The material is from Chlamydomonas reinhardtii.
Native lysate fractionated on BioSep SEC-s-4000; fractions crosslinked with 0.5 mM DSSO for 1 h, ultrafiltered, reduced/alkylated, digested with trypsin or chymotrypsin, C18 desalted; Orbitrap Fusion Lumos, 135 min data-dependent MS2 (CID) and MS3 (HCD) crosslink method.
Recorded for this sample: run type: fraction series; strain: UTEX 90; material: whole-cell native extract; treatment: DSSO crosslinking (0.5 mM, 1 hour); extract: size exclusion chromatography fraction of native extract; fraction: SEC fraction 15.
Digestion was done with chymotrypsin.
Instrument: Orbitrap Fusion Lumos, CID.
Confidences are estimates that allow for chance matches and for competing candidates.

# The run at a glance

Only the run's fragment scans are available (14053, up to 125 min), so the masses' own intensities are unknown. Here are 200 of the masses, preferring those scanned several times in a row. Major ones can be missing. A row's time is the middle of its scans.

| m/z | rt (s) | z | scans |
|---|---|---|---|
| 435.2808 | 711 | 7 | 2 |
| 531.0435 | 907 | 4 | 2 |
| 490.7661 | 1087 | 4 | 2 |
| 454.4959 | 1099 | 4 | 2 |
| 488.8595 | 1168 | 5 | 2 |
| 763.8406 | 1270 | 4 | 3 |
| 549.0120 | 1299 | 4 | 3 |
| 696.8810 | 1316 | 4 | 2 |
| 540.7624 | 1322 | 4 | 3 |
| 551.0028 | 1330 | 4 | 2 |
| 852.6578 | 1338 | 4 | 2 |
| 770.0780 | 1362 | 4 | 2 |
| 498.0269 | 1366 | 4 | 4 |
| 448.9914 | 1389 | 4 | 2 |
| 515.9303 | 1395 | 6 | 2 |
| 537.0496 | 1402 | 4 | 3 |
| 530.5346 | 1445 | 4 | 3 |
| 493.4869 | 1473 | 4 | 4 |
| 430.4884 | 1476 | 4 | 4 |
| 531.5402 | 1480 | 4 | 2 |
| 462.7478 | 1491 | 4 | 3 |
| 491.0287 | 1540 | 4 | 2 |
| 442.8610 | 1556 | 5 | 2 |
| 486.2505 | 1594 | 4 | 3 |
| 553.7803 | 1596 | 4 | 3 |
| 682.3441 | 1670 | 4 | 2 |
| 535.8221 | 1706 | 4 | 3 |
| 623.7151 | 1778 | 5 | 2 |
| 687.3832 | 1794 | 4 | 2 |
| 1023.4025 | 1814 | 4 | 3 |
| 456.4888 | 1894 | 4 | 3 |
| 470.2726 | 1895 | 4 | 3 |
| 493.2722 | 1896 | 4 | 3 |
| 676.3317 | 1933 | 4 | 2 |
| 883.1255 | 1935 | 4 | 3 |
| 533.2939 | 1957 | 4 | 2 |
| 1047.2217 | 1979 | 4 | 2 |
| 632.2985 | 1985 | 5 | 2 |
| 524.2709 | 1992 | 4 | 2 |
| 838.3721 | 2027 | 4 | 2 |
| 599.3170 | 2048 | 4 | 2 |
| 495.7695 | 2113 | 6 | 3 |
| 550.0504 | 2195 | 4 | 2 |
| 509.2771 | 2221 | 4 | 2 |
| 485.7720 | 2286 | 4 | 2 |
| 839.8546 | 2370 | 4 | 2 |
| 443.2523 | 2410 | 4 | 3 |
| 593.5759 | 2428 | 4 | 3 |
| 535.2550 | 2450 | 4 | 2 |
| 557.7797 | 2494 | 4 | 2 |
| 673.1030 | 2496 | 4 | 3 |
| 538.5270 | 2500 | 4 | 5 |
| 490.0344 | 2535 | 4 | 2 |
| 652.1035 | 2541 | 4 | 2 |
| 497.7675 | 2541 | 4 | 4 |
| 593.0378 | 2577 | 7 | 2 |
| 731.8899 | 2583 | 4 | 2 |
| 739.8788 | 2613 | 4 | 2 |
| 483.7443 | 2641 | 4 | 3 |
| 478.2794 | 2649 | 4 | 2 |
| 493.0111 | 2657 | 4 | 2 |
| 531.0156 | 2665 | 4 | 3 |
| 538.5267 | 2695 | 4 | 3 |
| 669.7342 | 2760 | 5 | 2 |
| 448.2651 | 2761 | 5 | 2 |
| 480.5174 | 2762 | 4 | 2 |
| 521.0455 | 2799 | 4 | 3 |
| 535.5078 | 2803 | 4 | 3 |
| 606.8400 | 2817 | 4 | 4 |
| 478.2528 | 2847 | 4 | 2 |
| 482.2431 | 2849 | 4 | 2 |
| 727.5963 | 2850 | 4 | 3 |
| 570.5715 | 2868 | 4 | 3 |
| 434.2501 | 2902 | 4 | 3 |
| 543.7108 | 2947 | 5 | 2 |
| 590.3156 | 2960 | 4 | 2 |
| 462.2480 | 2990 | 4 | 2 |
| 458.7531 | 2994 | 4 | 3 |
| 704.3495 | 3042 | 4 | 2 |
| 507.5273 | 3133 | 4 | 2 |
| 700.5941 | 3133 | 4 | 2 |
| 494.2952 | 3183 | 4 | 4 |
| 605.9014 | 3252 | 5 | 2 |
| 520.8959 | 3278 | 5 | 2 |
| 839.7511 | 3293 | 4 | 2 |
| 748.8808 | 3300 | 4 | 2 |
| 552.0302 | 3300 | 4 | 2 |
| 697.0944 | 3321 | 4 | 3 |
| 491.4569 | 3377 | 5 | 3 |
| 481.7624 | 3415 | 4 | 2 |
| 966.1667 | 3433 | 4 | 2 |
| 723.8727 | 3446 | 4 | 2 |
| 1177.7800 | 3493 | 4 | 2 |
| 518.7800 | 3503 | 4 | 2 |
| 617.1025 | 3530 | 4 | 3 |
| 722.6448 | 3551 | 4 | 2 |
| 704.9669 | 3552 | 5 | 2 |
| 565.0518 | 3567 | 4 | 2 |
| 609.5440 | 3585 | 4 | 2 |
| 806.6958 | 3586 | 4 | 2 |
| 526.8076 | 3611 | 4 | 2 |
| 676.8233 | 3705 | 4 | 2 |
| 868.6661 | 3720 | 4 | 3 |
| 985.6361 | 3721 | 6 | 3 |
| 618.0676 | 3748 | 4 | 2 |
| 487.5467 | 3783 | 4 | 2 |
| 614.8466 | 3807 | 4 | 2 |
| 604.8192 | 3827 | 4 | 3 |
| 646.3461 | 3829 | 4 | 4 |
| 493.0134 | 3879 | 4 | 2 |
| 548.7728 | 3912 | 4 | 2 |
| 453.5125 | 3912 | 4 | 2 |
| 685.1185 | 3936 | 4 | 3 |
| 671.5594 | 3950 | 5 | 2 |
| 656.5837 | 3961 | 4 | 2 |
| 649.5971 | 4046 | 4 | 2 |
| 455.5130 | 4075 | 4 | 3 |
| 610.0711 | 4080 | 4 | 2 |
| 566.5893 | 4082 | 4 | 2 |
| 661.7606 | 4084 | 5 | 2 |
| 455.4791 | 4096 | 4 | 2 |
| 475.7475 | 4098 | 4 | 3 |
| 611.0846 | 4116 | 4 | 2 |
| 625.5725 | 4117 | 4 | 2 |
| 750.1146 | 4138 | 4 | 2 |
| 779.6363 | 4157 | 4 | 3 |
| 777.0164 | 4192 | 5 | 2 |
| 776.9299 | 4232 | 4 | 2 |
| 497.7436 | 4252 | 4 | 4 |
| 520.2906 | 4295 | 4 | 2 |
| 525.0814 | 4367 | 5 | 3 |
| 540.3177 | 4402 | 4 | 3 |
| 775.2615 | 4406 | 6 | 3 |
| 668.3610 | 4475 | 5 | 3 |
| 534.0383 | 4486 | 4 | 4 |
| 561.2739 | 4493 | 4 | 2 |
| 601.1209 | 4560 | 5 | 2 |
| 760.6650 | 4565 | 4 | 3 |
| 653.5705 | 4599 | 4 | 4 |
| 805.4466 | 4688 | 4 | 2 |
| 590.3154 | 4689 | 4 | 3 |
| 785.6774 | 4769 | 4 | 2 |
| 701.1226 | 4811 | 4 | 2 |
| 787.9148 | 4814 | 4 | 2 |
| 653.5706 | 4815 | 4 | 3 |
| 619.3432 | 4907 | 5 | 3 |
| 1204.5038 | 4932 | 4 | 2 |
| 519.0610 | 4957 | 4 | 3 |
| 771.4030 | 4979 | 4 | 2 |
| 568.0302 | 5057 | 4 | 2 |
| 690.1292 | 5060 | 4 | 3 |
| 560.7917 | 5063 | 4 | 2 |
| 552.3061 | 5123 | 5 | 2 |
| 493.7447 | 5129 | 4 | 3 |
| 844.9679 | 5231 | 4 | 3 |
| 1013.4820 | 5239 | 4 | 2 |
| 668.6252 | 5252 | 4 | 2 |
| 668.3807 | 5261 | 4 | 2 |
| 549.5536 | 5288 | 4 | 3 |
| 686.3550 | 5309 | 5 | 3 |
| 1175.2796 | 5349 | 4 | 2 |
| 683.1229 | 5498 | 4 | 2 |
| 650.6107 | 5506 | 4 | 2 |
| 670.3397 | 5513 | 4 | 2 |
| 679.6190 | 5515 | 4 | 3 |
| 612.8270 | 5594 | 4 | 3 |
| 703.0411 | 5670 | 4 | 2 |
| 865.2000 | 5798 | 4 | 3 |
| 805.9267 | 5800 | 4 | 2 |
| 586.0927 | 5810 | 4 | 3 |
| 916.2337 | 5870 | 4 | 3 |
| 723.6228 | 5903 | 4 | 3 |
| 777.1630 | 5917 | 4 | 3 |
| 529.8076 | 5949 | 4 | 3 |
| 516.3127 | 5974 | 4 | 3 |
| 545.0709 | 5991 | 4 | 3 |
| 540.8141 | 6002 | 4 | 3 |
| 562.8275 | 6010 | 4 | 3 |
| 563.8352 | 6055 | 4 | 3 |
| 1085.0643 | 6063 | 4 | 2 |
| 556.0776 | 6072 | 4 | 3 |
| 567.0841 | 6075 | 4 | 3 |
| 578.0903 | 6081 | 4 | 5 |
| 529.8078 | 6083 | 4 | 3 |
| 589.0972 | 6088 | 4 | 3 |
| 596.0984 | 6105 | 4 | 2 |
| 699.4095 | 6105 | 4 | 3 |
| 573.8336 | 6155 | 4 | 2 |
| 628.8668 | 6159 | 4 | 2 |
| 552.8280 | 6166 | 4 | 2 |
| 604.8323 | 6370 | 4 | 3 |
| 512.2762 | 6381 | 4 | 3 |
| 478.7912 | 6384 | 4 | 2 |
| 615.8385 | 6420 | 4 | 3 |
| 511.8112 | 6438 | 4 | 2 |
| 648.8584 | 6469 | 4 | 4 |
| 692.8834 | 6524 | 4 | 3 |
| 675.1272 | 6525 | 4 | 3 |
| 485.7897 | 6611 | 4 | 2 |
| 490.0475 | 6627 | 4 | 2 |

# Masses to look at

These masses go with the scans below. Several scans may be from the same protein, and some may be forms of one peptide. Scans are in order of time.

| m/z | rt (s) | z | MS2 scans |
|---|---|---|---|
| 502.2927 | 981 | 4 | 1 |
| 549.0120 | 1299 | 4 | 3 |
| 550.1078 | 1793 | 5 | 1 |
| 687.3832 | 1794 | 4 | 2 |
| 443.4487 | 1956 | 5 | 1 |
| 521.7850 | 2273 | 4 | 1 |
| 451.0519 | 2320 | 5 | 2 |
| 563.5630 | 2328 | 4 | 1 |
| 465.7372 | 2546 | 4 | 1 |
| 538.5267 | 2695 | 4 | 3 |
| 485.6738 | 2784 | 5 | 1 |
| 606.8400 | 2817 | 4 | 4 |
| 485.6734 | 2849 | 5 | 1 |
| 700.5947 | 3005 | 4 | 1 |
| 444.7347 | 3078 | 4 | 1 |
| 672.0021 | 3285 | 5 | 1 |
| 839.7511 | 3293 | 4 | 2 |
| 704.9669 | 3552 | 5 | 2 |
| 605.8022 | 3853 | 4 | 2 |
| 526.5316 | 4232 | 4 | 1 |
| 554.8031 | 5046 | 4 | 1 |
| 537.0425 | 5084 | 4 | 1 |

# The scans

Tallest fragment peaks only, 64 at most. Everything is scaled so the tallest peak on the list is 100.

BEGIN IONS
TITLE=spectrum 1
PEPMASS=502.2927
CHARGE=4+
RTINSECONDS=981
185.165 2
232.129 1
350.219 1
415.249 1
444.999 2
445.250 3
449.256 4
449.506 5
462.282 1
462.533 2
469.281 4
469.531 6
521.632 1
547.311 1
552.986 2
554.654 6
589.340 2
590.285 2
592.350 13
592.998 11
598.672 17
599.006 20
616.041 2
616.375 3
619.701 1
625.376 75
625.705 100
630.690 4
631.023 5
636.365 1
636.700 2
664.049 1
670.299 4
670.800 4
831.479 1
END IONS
Sequence: VIHIERVSKDKKNGAVVN - 90%
Fragment ions: 185.165 is a2; 232.129 is y2; 350.219 is b3; 415.249 is y8^2; 449.256 is y16^4; 449.506 is y16^4 iso1; 552.986 is y15^3; 589.340 is b10^2; 592.350 is b5; 598.672 is y16^3; 599.006 is y16^3 iso1; 625.376 is b17^3; 625.705 is b17^3 iso1; 636.365 is y17^3; 636.700 is y17^3 iso1

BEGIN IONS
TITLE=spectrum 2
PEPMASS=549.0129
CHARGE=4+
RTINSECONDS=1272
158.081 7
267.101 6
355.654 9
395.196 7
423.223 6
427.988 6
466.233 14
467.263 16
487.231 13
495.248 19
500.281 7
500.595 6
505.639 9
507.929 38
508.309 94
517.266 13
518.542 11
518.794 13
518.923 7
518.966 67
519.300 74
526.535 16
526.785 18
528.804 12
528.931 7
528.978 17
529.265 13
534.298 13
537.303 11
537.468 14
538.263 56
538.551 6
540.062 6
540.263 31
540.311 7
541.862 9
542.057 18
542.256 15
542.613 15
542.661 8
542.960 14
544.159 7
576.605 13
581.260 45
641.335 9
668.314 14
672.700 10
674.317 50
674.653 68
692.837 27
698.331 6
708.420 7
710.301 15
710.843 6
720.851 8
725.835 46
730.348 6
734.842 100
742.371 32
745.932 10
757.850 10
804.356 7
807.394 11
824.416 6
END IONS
Sequence: TADAAAAC(cam)KRPAAEVEDAKTM(ox) - 90%
Fragment ions: 267.101 is y2; 355.654 is y6^2; 395.196 is y3; 466.233 is y4; 495.248 is b15^3; 538.263 is b16^3; 576.605 is b17^3; 581.260 is y5; 674.317 is y19^3; 674.653 is y19^3 iso1; 692.837 is b14^2; 710.301 is y6; 742.371 is b15^2

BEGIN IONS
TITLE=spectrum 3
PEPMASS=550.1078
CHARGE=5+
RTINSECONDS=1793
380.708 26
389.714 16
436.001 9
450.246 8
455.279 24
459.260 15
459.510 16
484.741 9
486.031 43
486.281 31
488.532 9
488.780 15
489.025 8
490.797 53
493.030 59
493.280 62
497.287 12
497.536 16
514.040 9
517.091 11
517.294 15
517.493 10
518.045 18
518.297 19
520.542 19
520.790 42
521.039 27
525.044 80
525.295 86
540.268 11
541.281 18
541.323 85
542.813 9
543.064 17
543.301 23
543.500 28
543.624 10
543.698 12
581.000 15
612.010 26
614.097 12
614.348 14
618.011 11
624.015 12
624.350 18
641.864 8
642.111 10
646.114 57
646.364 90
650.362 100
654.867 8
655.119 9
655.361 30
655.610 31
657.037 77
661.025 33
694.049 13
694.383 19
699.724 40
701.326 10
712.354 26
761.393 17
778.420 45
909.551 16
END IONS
Sequence: KNKYGVRAVPIRKDDEVQVTRGAF - 60%
Fragment ions: 380.708 is y7-H2O^2; 389.714 is y7^2; 450.246 is y4; 581.000 is b15^3; 624.015 is b16^3; 624.350 is b16^3 iso1; 650.362 is y6; 657.037 is b17^3; 699.724 is b18^3; 761.393 is y7-NH3; 778.420 is y7

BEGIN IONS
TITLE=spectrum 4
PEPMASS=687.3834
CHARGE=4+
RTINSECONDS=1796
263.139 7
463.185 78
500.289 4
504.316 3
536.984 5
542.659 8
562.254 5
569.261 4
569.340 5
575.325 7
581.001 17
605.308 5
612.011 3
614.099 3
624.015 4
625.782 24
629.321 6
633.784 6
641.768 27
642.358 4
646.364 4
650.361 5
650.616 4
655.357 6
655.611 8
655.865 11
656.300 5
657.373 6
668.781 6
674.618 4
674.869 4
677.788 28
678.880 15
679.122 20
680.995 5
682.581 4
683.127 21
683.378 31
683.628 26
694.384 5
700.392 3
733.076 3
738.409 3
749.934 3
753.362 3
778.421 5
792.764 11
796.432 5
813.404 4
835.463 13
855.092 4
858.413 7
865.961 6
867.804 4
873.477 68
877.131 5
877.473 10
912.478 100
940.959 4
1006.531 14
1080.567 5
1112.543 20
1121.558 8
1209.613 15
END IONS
Sequence: KNKYGVRAVPIRKDDEVQVTRGAF - 90%
Fragment ions: 500.289 is b9-NH3^2; 504.316 is b13^3; 542.659 is b14^3; 581.001 is b15^3; 624.015 is b16^3; 650.361 is y6; 655.357 is y23^4; 655.611 is y23^4 iso1; 655.865 is y23^4 iso2; 683.127 is parent-NH3^4; 683.378 is parent-NH3^4 iso1; 683.628 is parent-NH3^4 iso2; 738.409 is y20^3; 778.421 is y7; 792.764 is y21^3; 835.463 is y22^3; 865.961 is y15^2; 873.477 is y23^3; 1006.531 is y9; 1121.558 is y10

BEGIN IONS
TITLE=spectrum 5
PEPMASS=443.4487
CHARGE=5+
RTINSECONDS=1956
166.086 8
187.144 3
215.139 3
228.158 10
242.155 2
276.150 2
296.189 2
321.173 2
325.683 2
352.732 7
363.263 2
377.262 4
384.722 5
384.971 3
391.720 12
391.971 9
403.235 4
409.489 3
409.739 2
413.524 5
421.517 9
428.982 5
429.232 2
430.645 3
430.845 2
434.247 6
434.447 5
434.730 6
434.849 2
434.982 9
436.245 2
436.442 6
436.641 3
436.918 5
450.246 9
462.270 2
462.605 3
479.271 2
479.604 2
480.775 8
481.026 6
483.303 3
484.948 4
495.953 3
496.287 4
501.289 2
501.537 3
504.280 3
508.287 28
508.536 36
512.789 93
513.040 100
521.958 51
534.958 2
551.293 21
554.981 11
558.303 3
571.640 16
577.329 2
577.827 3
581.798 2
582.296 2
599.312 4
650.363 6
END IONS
Sequence: GVRAVPIRKDDEVQVTRGAF - 90%
Fragment ions: 166.086 is y1; 242.155 is b5^2; 276.150 is y5^2; 325.683 is y6^2; 403.235 is b11^3; 450.246 is y4; 479.271 is b13^3; 479.604 is b13^3 iso1; 483.303 is b5; 521.958 is b14^3; 551.293 is y5; 554.981 is b15^3; 650.363 is y6

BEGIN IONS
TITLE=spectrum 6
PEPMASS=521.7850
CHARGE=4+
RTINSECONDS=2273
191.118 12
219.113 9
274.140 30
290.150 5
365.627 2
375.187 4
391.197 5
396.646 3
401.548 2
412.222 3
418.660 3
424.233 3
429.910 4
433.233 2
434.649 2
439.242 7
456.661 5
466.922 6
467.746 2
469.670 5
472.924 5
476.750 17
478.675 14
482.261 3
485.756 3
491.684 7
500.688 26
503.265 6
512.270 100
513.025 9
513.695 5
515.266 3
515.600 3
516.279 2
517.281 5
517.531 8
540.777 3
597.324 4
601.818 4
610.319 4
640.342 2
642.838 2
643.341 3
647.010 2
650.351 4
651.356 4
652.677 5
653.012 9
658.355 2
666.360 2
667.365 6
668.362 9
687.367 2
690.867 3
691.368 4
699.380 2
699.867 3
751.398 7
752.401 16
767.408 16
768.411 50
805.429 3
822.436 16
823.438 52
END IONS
Sequence: KASAVTELHHQLTASKLSY - 90%
Fragment ions: 401.548 is b11^3; 433.233 is y8-NH3^2; 439.242 is b12^3; 472.924 is b13^3; 517.281 is parent-H2O^4; 517.531 is parent-NH3^4; 597.324 is y5; 601.818 is b11^2; 642.838 is y11^2; 643.341 is y11^2 iso1; 650.351 is y6-H2O; 652.677 is y18^3; 653.012 is y18^3 iso1; 658.355 is b12^2; 668.362 is y6; 687.367 is b7; 690.867 is y12-NH3^2; 691.368 is y12-NH3^2 iso1; 699.380 is y12^2; 751.398 is y7-H2O

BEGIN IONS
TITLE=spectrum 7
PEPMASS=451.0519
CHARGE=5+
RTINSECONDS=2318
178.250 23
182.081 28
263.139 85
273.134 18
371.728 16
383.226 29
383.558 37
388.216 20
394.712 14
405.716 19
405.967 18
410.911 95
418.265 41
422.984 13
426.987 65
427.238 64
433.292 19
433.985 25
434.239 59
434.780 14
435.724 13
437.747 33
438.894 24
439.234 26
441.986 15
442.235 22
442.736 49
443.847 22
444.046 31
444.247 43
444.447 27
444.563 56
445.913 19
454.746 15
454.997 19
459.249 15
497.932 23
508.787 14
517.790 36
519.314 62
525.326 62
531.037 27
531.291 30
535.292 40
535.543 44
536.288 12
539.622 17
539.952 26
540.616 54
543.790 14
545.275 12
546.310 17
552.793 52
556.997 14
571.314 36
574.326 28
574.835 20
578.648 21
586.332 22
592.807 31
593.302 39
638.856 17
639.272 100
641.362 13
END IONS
Sequence: RNFKASAVTELHHQLTASKL - 99%
Fragment ions: 371.728 is y7-H2O^2; 383.226 is y10^3; 383.558 is y10^3 iso1; 388.216 is b7^2; 418.265 is y4; 434.239 is FKAS internal; 437.747 is b8^2; 497.932 is b13^3; 508.787 is y9-H2O^2; 517.790 is y9^2; 519.314 is y5; 540.616 is b14^3; 543.790 is b10-H2O^2; 546.310 is b4; 552.793 is b10^2; 574.326 is y10^2; 638.856 is y11^2

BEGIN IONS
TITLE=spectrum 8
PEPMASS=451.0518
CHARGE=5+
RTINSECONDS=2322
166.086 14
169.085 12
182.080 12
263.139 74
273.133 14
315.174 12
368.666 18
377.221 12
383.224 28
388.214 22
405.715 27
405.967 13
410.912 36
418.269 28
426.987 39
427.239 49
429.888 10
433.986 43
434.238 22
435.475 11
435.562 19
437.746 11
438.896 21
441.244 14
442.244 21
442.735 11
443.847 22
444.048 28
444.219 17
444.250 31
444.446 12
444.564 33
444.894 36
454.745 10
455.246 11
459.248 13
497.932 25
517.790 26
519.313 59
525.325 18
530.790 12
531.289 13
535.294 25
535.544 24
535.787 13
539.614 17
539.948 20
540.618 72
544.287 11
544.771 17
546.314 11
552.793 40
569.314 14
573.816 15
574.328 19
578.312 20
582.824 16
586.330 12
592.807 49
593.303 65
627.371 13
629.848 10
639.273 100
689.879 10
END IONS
Same precursor as scan 7 and at about the same time. Shared peaks include that scan's b10^2, b13^3, b14^3, y4, y5, y9^2, y10^2 and y10^3.
Sequence: RNFKASAVTELHHQLTASKL - 90%
Fragment ions: 383.224 is y10^3; 388.214 is b7^2; 418.269 is y4; 434.238 is FKAS internal; 437.746 is b8^2; 497.932 is b13^3; 517.790 is y9^2; 519.313 is y5; 540.618 is b14^3; 546.314 is b4; 552.793 is b10^2; 569.314 is y16^3; 574.328 is y10^2; 578.312 is b15^3; 629.848 is y11-H2O^2

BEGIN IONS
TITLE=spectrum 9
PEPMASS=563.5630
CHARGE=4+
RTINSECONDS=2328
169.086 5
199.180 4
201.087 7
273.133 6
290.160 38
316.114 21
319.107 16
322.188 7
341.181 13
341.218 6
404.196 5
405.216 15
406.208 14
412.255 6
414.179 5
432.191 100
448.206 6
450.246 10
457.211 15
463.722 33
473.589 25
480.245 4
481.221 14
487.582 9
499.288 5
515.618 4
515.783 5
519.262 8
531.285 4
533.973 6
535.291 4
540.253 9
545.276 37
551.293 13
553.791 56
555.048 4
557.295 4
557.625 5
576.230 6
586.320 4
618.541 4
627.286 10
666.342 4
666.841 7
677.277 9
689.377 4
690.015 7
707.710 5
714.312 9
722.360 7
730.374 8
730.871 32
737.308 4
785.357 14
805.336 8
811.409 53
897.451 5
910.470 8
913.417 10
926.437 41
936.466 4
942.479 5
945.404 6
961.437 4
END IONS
Sequence: RNFKASAVTELHHQLTASKL - 40%; VVAAAIEPRDATTDAALAAALGAL - 5%
Fragment ions, taking the likeliest candidate: 689.377 is y12^2

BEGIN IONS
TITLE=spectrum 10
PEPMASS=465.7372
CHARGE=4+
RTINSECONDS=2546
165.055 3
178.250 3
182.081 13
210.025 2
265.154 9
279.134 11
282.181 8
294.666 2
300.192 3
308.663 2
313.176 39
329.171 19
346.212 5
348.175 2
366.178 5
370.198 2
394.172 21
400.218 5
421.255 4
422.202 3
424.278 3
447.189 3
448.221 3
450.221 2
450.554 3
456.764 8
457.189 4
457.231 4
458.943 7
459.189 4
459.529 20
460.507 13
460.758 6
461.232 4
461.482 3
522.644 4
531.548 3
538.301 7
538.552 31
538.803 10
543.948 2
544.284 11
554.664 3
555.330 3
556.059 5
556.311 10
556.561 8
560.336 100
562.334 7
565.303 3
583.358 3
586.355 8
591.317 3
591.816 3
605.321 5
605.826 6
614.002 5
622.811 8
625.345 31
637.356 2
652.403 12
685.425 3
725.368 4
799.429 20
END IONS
Sequence: HLHEVDEAYNKIKTY - 90%
Fragment ions: 182.081 is y1; 308.663 is b5^2; 366.178 is b6^2; 370.198 is b3-H2O; 461.232 is parent-H2O^4; 461.482 is parent-NH3^4; 565.303 is y9^2; 622.811 is y10^2; 652.403 is y5

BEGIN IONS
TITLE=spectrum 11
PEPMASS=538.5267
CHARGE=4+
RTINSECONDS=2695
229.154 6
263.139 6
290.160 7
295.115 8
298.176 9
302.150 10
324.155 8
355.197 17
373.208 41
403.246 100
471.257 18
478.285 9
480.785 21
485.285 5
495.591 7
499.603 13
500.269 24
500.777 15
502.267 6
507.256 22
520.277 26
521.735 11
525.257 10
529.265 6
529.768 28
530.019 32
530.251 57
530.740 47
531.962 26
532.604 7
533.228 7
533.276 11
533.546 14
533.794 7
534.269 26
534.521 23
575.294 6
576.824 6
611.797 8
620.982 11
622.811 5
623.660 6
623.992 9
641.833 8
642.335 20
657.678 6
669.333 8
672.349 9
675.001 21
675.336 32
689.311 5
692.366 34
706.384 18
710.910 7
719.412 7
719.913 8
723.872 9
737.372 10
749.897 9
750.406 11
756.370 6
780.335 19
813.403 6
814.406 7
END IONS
Sequence: KYHLHEVDEAYNKIKTY - 90%
Fragment ions: 500.777 is y8^2; 534.269 is parent-NH3^4; 534.521 is parent-NH3^4 iso1; 611.797 is b10^2; 622.811 is y10^2; 623.660 is b15^3; 623.992 is b15^3 iso1; 672.349 is y11^2; 675.001 is y16^3; 675.336 is y16^3 iso1

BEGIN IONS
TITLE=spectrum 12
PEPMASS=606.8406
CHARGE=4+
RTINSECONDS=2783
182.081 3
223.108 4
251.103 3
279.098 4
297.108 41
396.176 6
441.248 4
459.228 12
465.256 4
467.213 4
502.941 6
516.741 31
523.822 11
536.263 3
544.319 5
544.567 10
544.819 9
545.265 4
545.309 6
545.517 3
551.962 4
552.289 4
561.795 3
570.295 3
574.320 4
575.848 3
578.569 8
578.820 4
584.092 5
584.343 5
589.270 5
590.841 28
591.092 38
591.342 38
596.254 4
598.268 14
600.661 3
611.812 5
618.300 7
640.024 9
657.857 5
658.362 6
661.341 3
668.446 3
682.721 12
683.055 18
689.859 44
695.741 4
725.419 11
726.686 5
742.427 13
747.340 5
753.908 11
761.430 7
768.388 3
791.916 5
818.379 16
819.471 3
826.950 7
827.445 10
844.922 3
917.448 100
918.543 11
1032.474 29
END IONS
Sequence: SYKKVAAAVKGVLSAM(ox)GRRSSEL - 90%
Fragment ions: 223.108 is a2; 251.103 is b2; 502.941 is y14^3; 523.822 is b10^2; 544.319 is y21^4; 544.567 is y21^4 iso1; 544.819 is y21^4 iso2; 590.841 is parent-CH4SO^4; 591.092 is parent-CH4SO^4 iso1; 591.342 is parent-CH4SO^4 iso2; 611.812 is y11^2; 640.024 is y19^3; 657.857 is y13-CH4SO^2; 658.362 is y13-CH4SO^2 iso1; 682.721 is y20^3; 683.055 is y20^3 iso1; 689.859 is y13^2; 725.419 is y21^3; 753.908 is y14^2; 819.471 is b8; 918.543 is b9

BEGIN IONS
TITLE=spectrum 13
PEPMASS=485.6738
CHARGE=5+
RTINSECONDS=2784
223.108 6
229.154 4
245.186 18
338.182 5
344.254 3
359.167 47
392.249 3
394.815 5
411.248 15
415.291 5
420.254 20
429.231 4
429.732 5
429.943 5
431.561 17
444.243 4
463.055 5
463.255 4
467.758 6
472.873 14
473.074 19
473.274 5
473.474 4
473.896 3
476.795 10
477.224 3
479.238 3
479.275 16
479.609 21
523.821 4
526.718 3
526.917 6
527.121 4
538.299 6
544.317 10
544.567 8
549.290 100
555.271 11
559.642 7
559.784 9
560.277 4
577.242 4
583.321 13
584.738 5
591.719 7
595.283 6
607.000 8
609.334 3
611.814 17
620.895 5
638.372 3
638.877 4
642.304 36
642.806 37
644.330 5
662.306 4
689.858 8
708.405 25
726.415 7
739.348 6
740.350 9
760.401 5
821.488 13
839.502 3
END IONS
The same neutral mass as scan 12, in a different charge state and at about the same time. Recurring here: scan 12's b10^2, y11^2 and y13^2.
Sequence: SYKKVAAAVKGVLSAM(ox)GRRSSEL - 90%
Fragment ions: 223.108 is a2; 472.873 is parent-CH4SO^5; 473.074 is parent-CH4SO^5 iso1; 473.274 is parent-CH4SO^5 iso2; 473.474 is parent-CH4SO^5 iso3; 523.821 is b10^2; 555.271 is y10^2; 559.642 is y16^3; 583.321 is y17^3; 607.000 is y18^3; 611.814 is y11^2; 689.858 is y13^2

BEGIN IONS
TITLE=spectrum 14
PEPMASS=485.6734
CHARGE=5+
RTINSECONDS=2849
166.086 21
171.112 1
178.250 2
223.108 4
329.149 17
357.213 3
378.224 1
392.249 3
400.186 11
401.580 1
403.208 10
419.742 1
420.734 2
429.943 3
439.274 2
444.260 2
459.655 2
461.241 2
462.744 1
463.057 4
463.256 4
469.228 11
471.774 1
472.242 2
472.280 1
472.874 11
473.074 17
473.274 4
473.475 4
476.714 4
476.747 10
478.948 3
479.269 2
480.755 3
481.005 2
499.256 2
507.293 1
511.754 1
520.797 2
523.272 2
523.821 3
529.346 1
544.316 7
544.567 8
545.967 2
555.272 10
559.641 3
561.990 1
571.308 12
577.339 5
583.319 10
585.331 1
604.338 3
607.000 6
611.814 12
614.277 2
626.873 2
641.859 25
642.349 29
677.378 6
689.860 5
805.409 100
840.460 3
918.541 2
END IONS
Same precursor as scan 13. Recurring here: scan 13's b10^2, y10^2, y11^2, y13^2, y16^3, y17^3 and y18^3.
Sequence: SYKKVAAAVKGVLSAM(ox)GRRSSEL - 90%
Fragment ions: 223.108 is a2; 401.580 is b12^3; 439.274 is b13^3; 472.874 is parent-CH4SO^5; 473.074 is parent-CH4SO^5 iso1; 473.274 is parent-CH4SO^5 iso2; 473.475 is parent-CH4SO^5 iso3; 507.293 is b4; 511.754 is y9^2; 523.272 is y10-CH4SO^2; 523.821 is b10^2; 555.272 is y10^2; 559.641 is y16^3; 583.319 is y17^3; 607.000 is y18^3; 611.814 is y11^2; 689.860 is y13^2; 918.541 is b9

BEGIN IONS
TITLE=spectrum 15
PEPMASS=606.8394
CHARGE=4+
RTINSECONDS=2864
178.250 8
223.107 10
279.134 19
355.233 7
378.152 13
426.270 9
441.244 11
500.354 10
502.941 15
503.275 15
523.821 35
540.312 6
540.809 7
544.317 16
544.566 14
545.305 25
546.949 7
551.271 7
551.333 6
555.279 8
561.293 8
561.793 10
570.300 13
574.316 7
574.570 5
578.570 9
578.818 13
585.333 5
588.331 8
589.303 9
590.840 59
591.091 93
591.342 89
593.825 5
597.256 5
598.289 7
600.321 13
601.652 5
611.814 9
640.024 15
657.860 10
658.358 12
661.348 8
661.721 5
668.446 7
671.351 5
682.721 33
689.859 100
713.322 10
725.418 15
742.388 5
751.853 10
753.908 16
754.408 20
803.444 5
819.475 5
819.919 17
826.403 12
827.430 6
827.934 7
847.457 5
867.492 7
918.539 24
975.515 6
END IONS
The same neutral mass as scan 14, at another charge and at about the same time. Shared peaks include scan 14's b9, b10^2, y11^2 and y13^2.
Sequence: SYKKVAAAVKGVLSAM(ox)GRRSSEL - 90%
Fragment ions: 223.107 is a2; 502.941 is y14^3; 503.275 is y14^3 iso1; 523.821 is b10^2; 544.317 is y21^4; 544.566 is y21^4 iso1; 590.840 is parent-CH4SO^4; 591.091 is parent-CH4SO^4 iso1; 591.342 is parent-CH4SO^4 iso2; 611.814 is y11^2; 640.024 is y19^3; 657.860 is y13-CH4SO^2; 658.358 is y13-CH4SO^2 iso1; 661.348 is y12^2; 682.721 is y20^3; 689.859 is y13^2; 725.418 is y21^3; 753.908 is y14^2; 754.408 is y14^2 iso1; 803.444 is y15^2; 819.475 is b8; 918.539 is b9

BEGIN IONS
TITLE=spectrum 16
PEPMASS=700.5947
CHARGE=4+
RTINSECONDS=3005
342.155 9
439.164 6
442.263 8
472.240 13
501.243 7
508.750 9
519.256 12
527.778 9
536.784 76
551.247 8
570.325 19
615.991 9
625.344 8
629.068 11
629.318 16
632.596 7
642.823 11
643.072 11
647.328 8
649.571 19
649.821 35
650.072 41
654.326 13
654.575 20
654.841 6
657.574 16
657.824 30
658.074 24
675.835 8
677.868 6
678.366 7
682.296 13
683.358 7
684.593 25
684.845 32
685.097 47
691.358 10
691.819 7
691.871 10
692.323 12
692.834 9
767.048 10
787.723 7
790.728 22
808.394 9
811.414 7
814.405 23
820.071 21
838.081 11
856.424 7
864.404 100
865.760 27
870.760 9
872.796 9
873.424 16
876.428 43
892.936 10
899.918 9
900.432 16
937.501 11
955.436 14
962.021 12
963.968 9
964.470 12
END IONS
Compared with scan 2, the neutral mass is about 606.33 Da heavier. The peaks in common include scan 2's b14^2. Moved by the same mass, divided by the ion's charge: that scan's y2 to 873.424 (y7 here), y19^3 to 876.428 (y24^3 here).
Sequence: TADAAAAC(cam)KRPAAEVEDAKTM(ox)IAVHW - 99%
Fragment ions: 342.155 is y2; 508.750 is b10^2; 527.778 is y9-H2O^2; 536.784 is y9^2; 625.344 is y5; 647.328 is y17^3; 657.574 is y24^4; 657.824 is y24^4 iso1; 658.074 is y24^4 iso2; 684.593 is parent-CH4SO^4; 684.845 is parent-CH4SO^4 iso1; 685.097 is parent-CH4SO^4 iso2; 692.834 is b14^2; 767.048 is y20^3; 790.728 is y21^3; 808.394 is y14^2; 814.405 is y22^3; 820.071 is b24^3; 838.081 is y23^3; 864.404 is b17^2; 865.760 is b25^3; 873.424 is y7; 876.428 is y24^3; 899.918 is b18^2; 963.968 is b19^2; 964.470 is b19^2 iso1

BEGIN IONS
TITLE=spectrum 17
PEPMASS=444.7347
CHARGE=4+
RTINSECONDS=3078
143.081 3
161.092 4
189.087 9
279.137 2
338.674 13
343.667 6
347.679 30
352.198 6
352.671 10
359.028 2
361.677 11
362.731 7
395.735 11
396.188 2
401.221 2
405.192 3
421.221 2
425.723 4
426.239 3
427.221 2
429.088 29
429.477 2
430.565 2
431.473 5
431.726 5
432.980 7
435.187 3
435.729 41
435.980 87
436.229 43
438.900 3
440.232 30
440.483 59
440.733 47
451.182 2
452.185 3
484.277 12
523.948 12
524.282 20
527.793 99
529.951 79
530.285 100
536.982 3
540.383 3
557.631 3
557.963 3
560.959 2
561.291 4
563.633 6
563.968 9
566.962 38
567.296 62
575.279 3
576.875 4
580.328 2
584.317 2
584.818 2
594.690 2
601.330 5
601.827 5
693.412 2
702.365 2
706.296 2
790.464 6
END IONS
Sequence: STGKNSFSGLARRTFF - 90%
Fragment ions: 161.092 is a2; 189.087 is b2; 279.137 is b6-H2O^2; 352.198 is y9^3; 352.671 is b7-H2O^2; 361.677 is b7^2; 396.188 is y3-H2O; 401.221 is y10^3; 405.192 is b8^2; 440.232 is parent-H2O^4; 440.483 is parent-NH3^4; 440.733 is parent-NH3^4 iso1; 484.277 is y8^2; 527.793 is y9^2; 529.951 is y14^3; 530.285 is y14^3 iso1; 563.633 is y15^3; 563.968 is y15^3 iso1; 575.279 is b6; 601.330 is y10^2; 601.827 is y10^2 iso1

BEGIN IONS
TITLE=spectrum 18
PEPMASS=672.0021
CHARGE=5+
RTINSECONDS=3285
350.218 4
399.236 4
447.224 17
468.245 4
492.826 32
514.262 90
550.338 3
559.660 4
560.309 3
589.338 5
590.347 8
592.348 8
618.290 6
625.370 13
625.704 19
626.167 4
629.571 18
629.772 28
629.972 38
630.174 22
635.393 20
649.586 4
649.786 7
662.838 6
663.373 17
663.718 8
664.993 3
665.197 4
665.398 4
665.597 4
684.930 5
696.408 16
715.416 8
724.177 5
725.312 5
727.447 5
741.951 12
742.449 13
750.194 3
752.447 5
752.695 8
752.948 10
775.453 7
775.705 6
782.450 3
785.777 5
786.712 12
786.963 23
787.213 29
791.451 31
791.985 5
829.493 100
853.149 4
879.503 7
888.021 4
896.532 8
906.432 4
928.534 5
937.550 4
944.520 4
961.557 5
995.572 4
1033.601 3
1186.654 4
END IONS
Relative to scan 1, this peptide measures about 1349.83 Da heavier. Recurring here: scan 1's b3, b5, b10^2 and b17^3.
Sequence: VIHIERVSKDKKNGAVVNVGIDPSKVVITKL - 90%
Fragment ions: 350.218 is b3; 399.236 is IER internal; 492.826 is y9^2; 550.338 is y10^2; 589.338 is b10^2; 592.348 is b5; 625.370 is b17^3; 625.704 is b17^3 iso1; 629.571 is y29^5; 629.772 is y29^5 iso1; 629.972 is y29^5 iso2; 630.174 is y29^5 iso3; 635.393 is y12^2; 684.930 is y13^2; 696.408 is b19^3; 715.416 is b20^3; 741.951 is y14^2; 742.449 is y14^2 iso1; 791.451 is b22^3; 879.503 is b16-NH3^2; 888.021 is b16^2; 896.532 is y18-NH3^2; 928.534 is b26^3; 937.550 is b17^2; 961.557 is b27^3

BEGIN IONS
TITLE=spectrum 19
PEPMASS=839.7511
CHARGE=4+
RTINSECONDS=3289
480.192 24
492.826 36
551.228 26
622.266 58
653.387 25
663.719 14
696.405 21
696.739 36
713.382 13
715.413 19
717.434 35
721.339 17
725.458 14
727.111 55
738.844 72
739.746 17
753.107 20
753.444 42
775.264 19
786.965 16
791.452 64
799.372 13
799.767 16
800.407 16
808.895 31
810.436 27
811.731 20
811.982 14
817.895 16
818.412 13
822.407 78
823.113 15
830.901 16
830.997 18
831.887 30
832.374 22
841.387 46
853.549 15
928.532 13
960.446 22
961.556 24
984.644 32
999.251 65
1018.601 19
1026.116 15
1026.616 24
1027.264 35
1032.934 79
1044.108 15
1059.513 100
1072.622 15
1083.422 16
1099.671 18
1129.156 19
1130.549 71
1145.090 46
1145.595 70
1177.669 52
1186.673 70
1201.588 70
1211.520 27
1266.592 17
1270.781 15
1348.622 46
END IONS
Same neutral mass as scan 18, at another charge and at about the same time. Shared peaks include that scan's b19^3, b20^3, b22^3, b26^3, b27^3 and y9^2.
Sequence: VIHIERVSKDKKNGAVVNVGIDPSKVVITKL - 90%
Fragment ions: 492.826 is y9^2; 653.387 is b11^2; 696.405 is b19^3; 696.739 is b19^3 iso1; 715.413 is b20^3; 717.434 is b12^2; 727.111 is y21^3; 753.107 is b21^3; 753.444 is b21^3 iso1; 791.452 is b22^3; 928.532 is b26^3; 961.556 is b27^3; 984.644 is y9; 999.251 is b28^3; 1026.116 is y20^2; 1026.616 is y20^2 iso1; 1032.934 is b29^3; 1044.108 is b19^2; 1072.622 is b20^2; 1099.671 is y10; 1129.156 is b21^2; 1177.669 is b10; 1186.673 is b22^2

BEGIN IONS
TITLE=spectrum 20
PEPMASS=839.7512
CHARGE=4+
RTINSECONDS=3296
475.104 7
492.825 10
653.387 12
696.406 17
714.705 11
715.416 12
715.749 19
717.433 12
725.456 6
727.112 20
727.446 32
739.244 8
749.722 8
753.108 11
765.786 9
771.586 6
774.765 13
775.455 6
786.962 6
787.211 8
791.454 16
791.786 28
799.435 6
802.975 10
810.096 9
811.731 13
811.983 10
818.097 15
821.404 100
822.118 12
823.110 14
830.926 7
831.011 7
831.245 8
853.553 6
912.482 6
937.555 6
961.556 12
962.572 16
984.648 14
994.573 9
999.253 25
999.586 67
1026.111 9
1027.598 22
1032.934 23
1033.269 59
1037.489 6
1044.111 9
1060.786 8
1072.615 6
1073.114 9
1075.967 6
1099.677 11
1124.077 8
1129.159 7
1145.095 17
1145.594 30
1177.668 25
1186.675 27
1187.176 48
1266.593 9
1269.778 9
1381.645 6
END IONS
Same precursor as scan 19 and at about the same time. Recurring here: that scan's b27^3, b28^3, b29^3, y9, y9^2, y10, y20^2 and y21^3.
Sequence: VIHIERVSKDKKNGAVVNVGIDPSKVVITKL - 90%
Fragment ions: 492.825 is y9^2; 653.387 is b11^2; 696.406 is b19^3; 715.416 is b20^3; 715.749 is b20^3 iso1; 717.433 is b12^2; 727.112 is y21^3; 727.446 is y21^3 iso1; 753.108 is b21^3; 791.454 is b22^3; 791.786 is b22^3 iso1; 802.975 is b14^2; 937.555 is b17^2; 961.556 is b27^3; 984.648 is y9; 994.573 is b18^2; 999.253 is b28^3; 999.586 is b28^3 iso1; 1026.111 is y20^2; 1032.934 is b29^3; 1033.269 is b29^3 iso1; 1044.111 is b19^2; 1072.615 is b20^2; 1073.114 is b20^2 iso1; 1099.677 is y10; 1129.159 is b21^2; 1177.668 is b10; 1186.675 is b22^2; 1187.176 is b22^2 iso1; 1269.778 is y12

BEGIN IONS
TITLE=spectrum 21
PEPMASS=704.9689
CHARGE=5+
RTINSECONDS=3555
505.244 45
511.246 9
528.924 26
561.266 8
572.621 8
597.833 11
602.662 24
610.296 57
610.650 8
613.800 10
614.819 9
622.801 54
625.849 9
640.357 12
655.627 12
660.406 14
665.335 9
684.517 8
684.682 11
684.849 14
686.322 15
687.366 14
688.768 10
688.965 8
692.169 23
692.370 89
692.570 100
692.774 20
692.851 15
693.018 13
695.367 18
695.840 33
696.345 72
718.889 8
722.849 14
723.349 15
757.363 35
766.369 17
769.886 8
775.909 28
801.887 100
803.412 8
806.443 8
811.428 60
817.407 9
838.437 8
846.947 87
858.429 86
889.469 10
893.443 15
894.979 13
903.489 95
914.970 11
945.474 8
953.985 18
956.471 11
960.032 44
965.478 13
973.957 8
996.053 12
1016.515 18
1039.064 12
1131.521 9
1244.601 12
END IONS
Sequence: SAM(ox)GRRSSELGAPQSAIIAANWKC(cam)SSKTLRSIA - 90%
Fragment ions: 511.246 is b15^3; 572.621 is b17^3; 602.662 is y16^3; 610.296 is b12^2; 625.849 is y11^2; 640.357 is y17^3; 660.406 is y6; 692.169 is parent-CH4SO^5; 692.370 is parent-CH4SO^5 iso1; 692.570 is parent-CH4SO^5 iso2; 692.774 is parent-CH4SO^5 iso3; 718.889 is y12^2; 722.849 is b14^2; 723.349 is b14^2 iso1; 757.363 is b15-H2O^2; 766.369 is b15^2; 775.909 is y13^2; 801.887 is b16^2; 811.428 is y14^2; 838.437 is y15-NH3^2; 846.947 is y15^2; 858.429 is b17^2; 894.979 is y16-NH3^2; 903.489 is y16^2; 914.970 is b18^2; 960.032 is y17^2; 1039.064 is y19^2; 1131.521 is b11-NH3

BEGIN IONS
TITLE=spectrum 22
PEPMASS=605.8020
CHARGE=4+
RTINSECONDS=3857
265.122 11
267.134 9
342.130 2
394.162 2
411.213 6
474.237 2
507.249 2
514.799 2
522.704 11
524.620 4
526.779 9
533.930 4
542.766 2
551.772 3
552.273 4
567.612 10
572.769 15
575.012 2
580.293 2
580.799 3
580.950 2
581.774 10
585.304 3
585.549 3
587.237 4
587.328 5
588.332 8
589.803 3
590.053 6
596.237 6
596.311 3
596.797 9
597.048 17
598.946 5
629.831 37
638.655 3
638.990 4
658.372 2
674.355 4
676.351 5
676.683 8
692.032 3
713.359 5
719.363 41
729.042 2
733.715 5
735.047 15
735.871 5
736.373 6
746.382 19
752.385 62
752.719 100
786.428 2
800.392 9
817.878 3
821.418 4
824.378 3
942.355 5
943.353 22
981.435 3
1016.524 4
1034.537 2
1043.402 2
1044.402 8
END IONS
Sequence: GRFDREIDIGVPDETGRLEVM(ox) - 99%
Fragment ions: 265.122 is y2; 342.130 is PDE internal; 394.162 is y3; 411.213 is y7^2; 507.249 is y4; 533.930 is b14^3; 567.612 is b15^3; 572.769 is y10-H2O^2; 580.293 is b10^2; 580.799 is b10^2 iso1; 581.774 is y10^2; 589.803 is parent-CH4SO^4; 590.053 is parent-CH4SO^4 iso1; 629.831 is b11^2; 638.655 is b17^3; 638.990 is b17^3 iso1; 676.351 is b18^3; 676.683 is b18^3 iso1; 719.363 is b19^3; 735.871 is b13^2; 736.373 is b13^2 iso1; 752.385 is b20^3; 752.719 is b20^3 iso1; 800.392 is b14^2; 821.418 is y7

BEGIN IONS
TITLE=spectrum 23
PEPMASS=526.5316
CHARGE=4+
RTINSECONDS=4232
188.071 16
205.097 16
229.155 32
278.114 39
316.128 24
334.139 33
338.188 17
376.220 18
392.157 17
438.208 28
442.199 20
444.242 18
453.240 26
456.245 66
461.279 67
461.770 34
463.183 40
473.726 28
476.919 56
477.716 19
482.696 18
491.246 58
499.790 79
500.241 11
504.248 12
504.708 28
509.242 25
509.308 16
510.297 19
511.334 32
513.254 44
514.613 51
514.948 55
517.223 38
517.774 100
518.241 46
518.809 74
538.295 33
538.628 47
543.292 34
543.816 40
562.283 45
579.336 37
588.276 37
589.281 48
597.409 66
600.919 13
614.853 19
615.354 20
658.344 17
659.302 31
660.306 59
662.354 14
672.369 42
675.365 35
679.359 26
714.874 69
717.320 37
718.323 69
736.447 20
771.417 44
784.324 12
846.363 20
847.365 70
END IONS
Sequence: AGKDTSSLDAAIRAALADGKAT - 90%
Fragment ions: 338.188 is y7^2; 376.220 is y4; 438.208 is b9^2; 453.240 is b14^3; 473.726 is b10^2; 476.919 is b15^3; 491.246 is y5; 500.241 is b11-H2O^2; 509.242 is b11^2; 514.613 is b16^3; 514.948 is b16^3 iso1; 538.295 is b17^3; 538.628 is b17^3 iso1; 543.816 is y11^2; 562.283 is y6; 579.336 is y12^2; 614.853 is y13^2; 615.354 is y13^2 iso1; 658.344 is y7-NH3; 672.369 is y14^2; 675.365 is y7; 679.359 is b14^2; 714.874 is b15^2; 771.417 is b16^2

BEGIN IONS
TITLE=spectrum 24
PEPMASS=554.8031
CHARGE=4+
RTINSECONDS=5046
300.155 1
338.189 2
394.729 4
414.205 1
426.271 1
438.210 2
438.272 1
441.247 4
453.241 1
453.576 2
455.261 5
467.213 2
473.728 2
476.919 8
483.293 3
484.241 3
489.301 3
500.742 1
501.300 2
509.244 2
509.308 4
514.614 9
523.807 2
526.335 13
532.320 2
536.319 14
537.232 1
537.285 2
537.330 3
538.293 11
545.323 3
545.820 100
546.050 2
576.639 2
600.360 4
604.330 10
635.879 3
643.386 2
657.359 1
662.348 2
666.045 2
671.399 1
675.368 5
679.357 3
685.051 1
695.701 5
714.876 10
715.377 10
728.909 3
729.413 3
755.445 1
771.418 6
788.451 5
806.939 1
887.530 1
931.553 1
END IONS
Relative to scan 23, this peptide measures about 113.09 Da heavier. The peaks in common include that scan's b11^2, b14^2, b14^3, b15^2, b15^3, b16^2, b16^3 and b17^3. Moved by the same mass, divided by the ion's charge: that scan's y4 to 489.301 (y5 here), y5 to 604.330 (y6 here), y6 to 675.368 (y7 here), y7 to 788.451 (y8 here), y7^2 to 394.729 (y8^2 here).
Sequence: AGKDTSSLDAAIRAALADGKATL - 90%
Fragment ions: 300.155 is LDA internal; 338.189 is y7^2; 394.729 is y8^2; 438.210 is b9^2; 453.241 is b14^3; 453.576 is b14^3 iso1; 473.728 is b10^2; 476.919 is b15^3; 489.301 is y5; 509.244 is b11^2; 514.614 is b16^3; 538.293 is b17^3; 576.639 is b18^3; 600.360 is y12^2; 604.330 is y6; 635.879 is y13^2; 657.359 is y7-H2O; 671.399 is y14^2; 675.368 is y7; 679.357 is b14^2; 695.701 is b22^3; 714.876 is b15^2; 715.377 is b15^2 iso1; 728.909 is y15^2; 729.413 is y15^2 iso1; 771.418 is b16^2; 788.451 is y8; 806.939 is b17^2

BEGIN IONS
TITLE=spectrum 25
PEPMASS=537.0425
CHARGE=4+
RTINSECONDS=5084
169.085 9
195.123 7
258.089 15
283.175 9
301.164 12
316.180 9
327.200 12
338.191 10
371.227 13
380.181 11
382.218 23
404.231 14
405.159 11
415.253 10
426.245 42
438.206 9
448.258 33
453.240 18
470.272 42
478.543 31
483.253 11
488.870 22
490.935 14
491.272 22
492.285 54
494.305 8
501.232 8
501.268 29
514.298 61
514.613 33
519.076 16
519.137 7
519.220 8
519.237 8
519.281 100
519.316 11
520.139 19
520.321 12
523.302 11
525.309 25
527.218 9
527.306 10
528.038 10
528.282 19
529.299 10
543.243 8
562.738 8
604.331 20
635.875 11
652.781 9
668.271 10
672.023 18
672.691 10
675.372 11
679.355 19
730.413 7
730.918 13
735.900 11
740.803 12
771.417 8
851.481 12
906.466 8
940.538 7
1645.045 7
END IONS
Compared with scan 24, this peptide measures about 71.04 Da lighter. The peaks in common include that scan's y6, y7, y7^2 and y13^2. Moved by the same mass, divided by the ion's charge: scan 24's b10^2 to 438.206 (b9^2 here), b15^2 to 679.355 (b14^2 here), b15^3 to 453.240 (b14^3 here), b16^2 to 735.900 (b15^2 here), b16^3 to 490.935 (b15^3 here).
Sequence: GKDTSSLDAAIRAALADGKATL - 60%
Fragment ions: 338.191 is y7^2; 415.253 is y4-NH3; 438.206 is b9^2; 453.240 is b14^3; 490.935 is b15^3; 491.272 is b15^3 iso1; 514.613 is b16^3; 604.331 is y6; 635.875 is y13^2; 672.023 is b21^3; 675.372 is y7; 679.355 is b14^2; 735.900 is b15^2; 771.417 is b16^2

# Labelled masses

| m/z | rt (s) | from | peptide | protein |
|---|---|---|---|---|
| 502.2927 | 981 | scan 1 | VIHIERVSKDKKNGAVVN | Uncharacterized protein (A8HMG7) |
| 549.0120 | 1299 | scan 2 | TADAAAAC(cam)KRPAAEVEDAKTM(ox) | h43 |
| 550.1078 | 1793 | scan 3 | KNKYGVRAVPIRKDDEVQVTRGAF (uncertain) | Uncharacterized protein (A8HMG7), if the peptide is right |
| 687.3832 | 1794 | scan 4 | KNKYGVRAVPIRKDDEVQVTRGAF | Uncharacterized protein (A8HMG7) |
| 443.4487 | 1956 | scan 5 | GVRAVPIRKDDEVQVTRGAF | Uncharacterized protein (A8HMG7) |
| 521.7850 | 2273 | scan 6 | KASAVTELHHQLTASKLSY | h43 |
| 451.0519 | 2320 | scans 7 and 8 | RNFKASAVTELHHQLTASKL | h43 |
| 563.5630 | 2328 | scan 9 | RNFKASAVTELHHQLTASKL (only a guess) | h43, if the peptide is right |
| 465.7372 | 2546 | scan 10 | HLHEVDEAYNKIKTY | h43 |
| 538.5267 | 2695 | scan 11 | KYHLHEVDEAYNKIKTY | h43 |
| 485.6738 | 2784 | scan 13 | SYKKVAAAVKGVLSAM(ox)GRRSSEL | h43 |
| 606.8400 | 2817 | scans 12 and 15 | SYKKVAAAVKGVLSAM(ox)GRRSSEL | h43 |
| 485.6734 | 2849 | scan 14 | SYKKVAAAVKGVLSAM(ox)GRRSSEL | h43 |
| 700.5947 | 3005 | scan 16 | TADAAAAC(cam)KRPAAEVEDAKTM(ox)IAVHW | h43 |
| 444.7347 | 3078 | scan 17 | STGKNSFSGLARRTFF | h43 |
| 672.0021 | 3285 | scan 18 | VIHIERVSKDKKNGAVVNVGIDPSKVVITKL | Uncharacterized protein (A8HMG7) |
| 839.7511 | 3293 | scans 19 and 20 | VIHIERVSKDKKNGAVVNVGIDPSKVVITKL | Uncharacterized protein (A8HMG7) |
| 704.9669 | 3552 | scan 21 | SAM(ox)GRRSSELGAPQSAIIAANWKC(cam)SSKTLRSIA | h43 |
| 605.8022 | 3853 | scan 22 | GRFDREIDIGVPDETGRLEVM(ox) | Uncharacterized protein (A8HW56) |
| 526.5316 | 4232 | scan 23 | AGKDTSSLDAAIRAALADGKAT | h43 |
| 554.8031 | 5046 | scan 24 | AGKDTSSLDAAIRAALADGKATL | h43 |
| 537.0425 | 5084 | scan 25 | GKDTSSLDAAIRAALADGKATL (uncertain) | h43, if the peptide is right |

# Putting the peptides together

- Scans 1, 4, 5, 18, 19 and 20: 4 peptides of Uncharacterized protein (CHLRE_01g040000v5, A8HMG7). These scans cover residues 39-62 and 78-108 of its 145 residues. Scan 3 may belong here too.
- Scans 2, 6, 7, 8, 10, 11, 12, 13, 14, 15, 16, 17, 21, 23 and 24: 11 peptides of Fe-assimilating protein 1 (h43, Q9LD42). These scans cover residues 66-81, 102-124, 135-151, 262-287 and 297-362 of its 362 residues. Scans 9 and 25 may belong here too.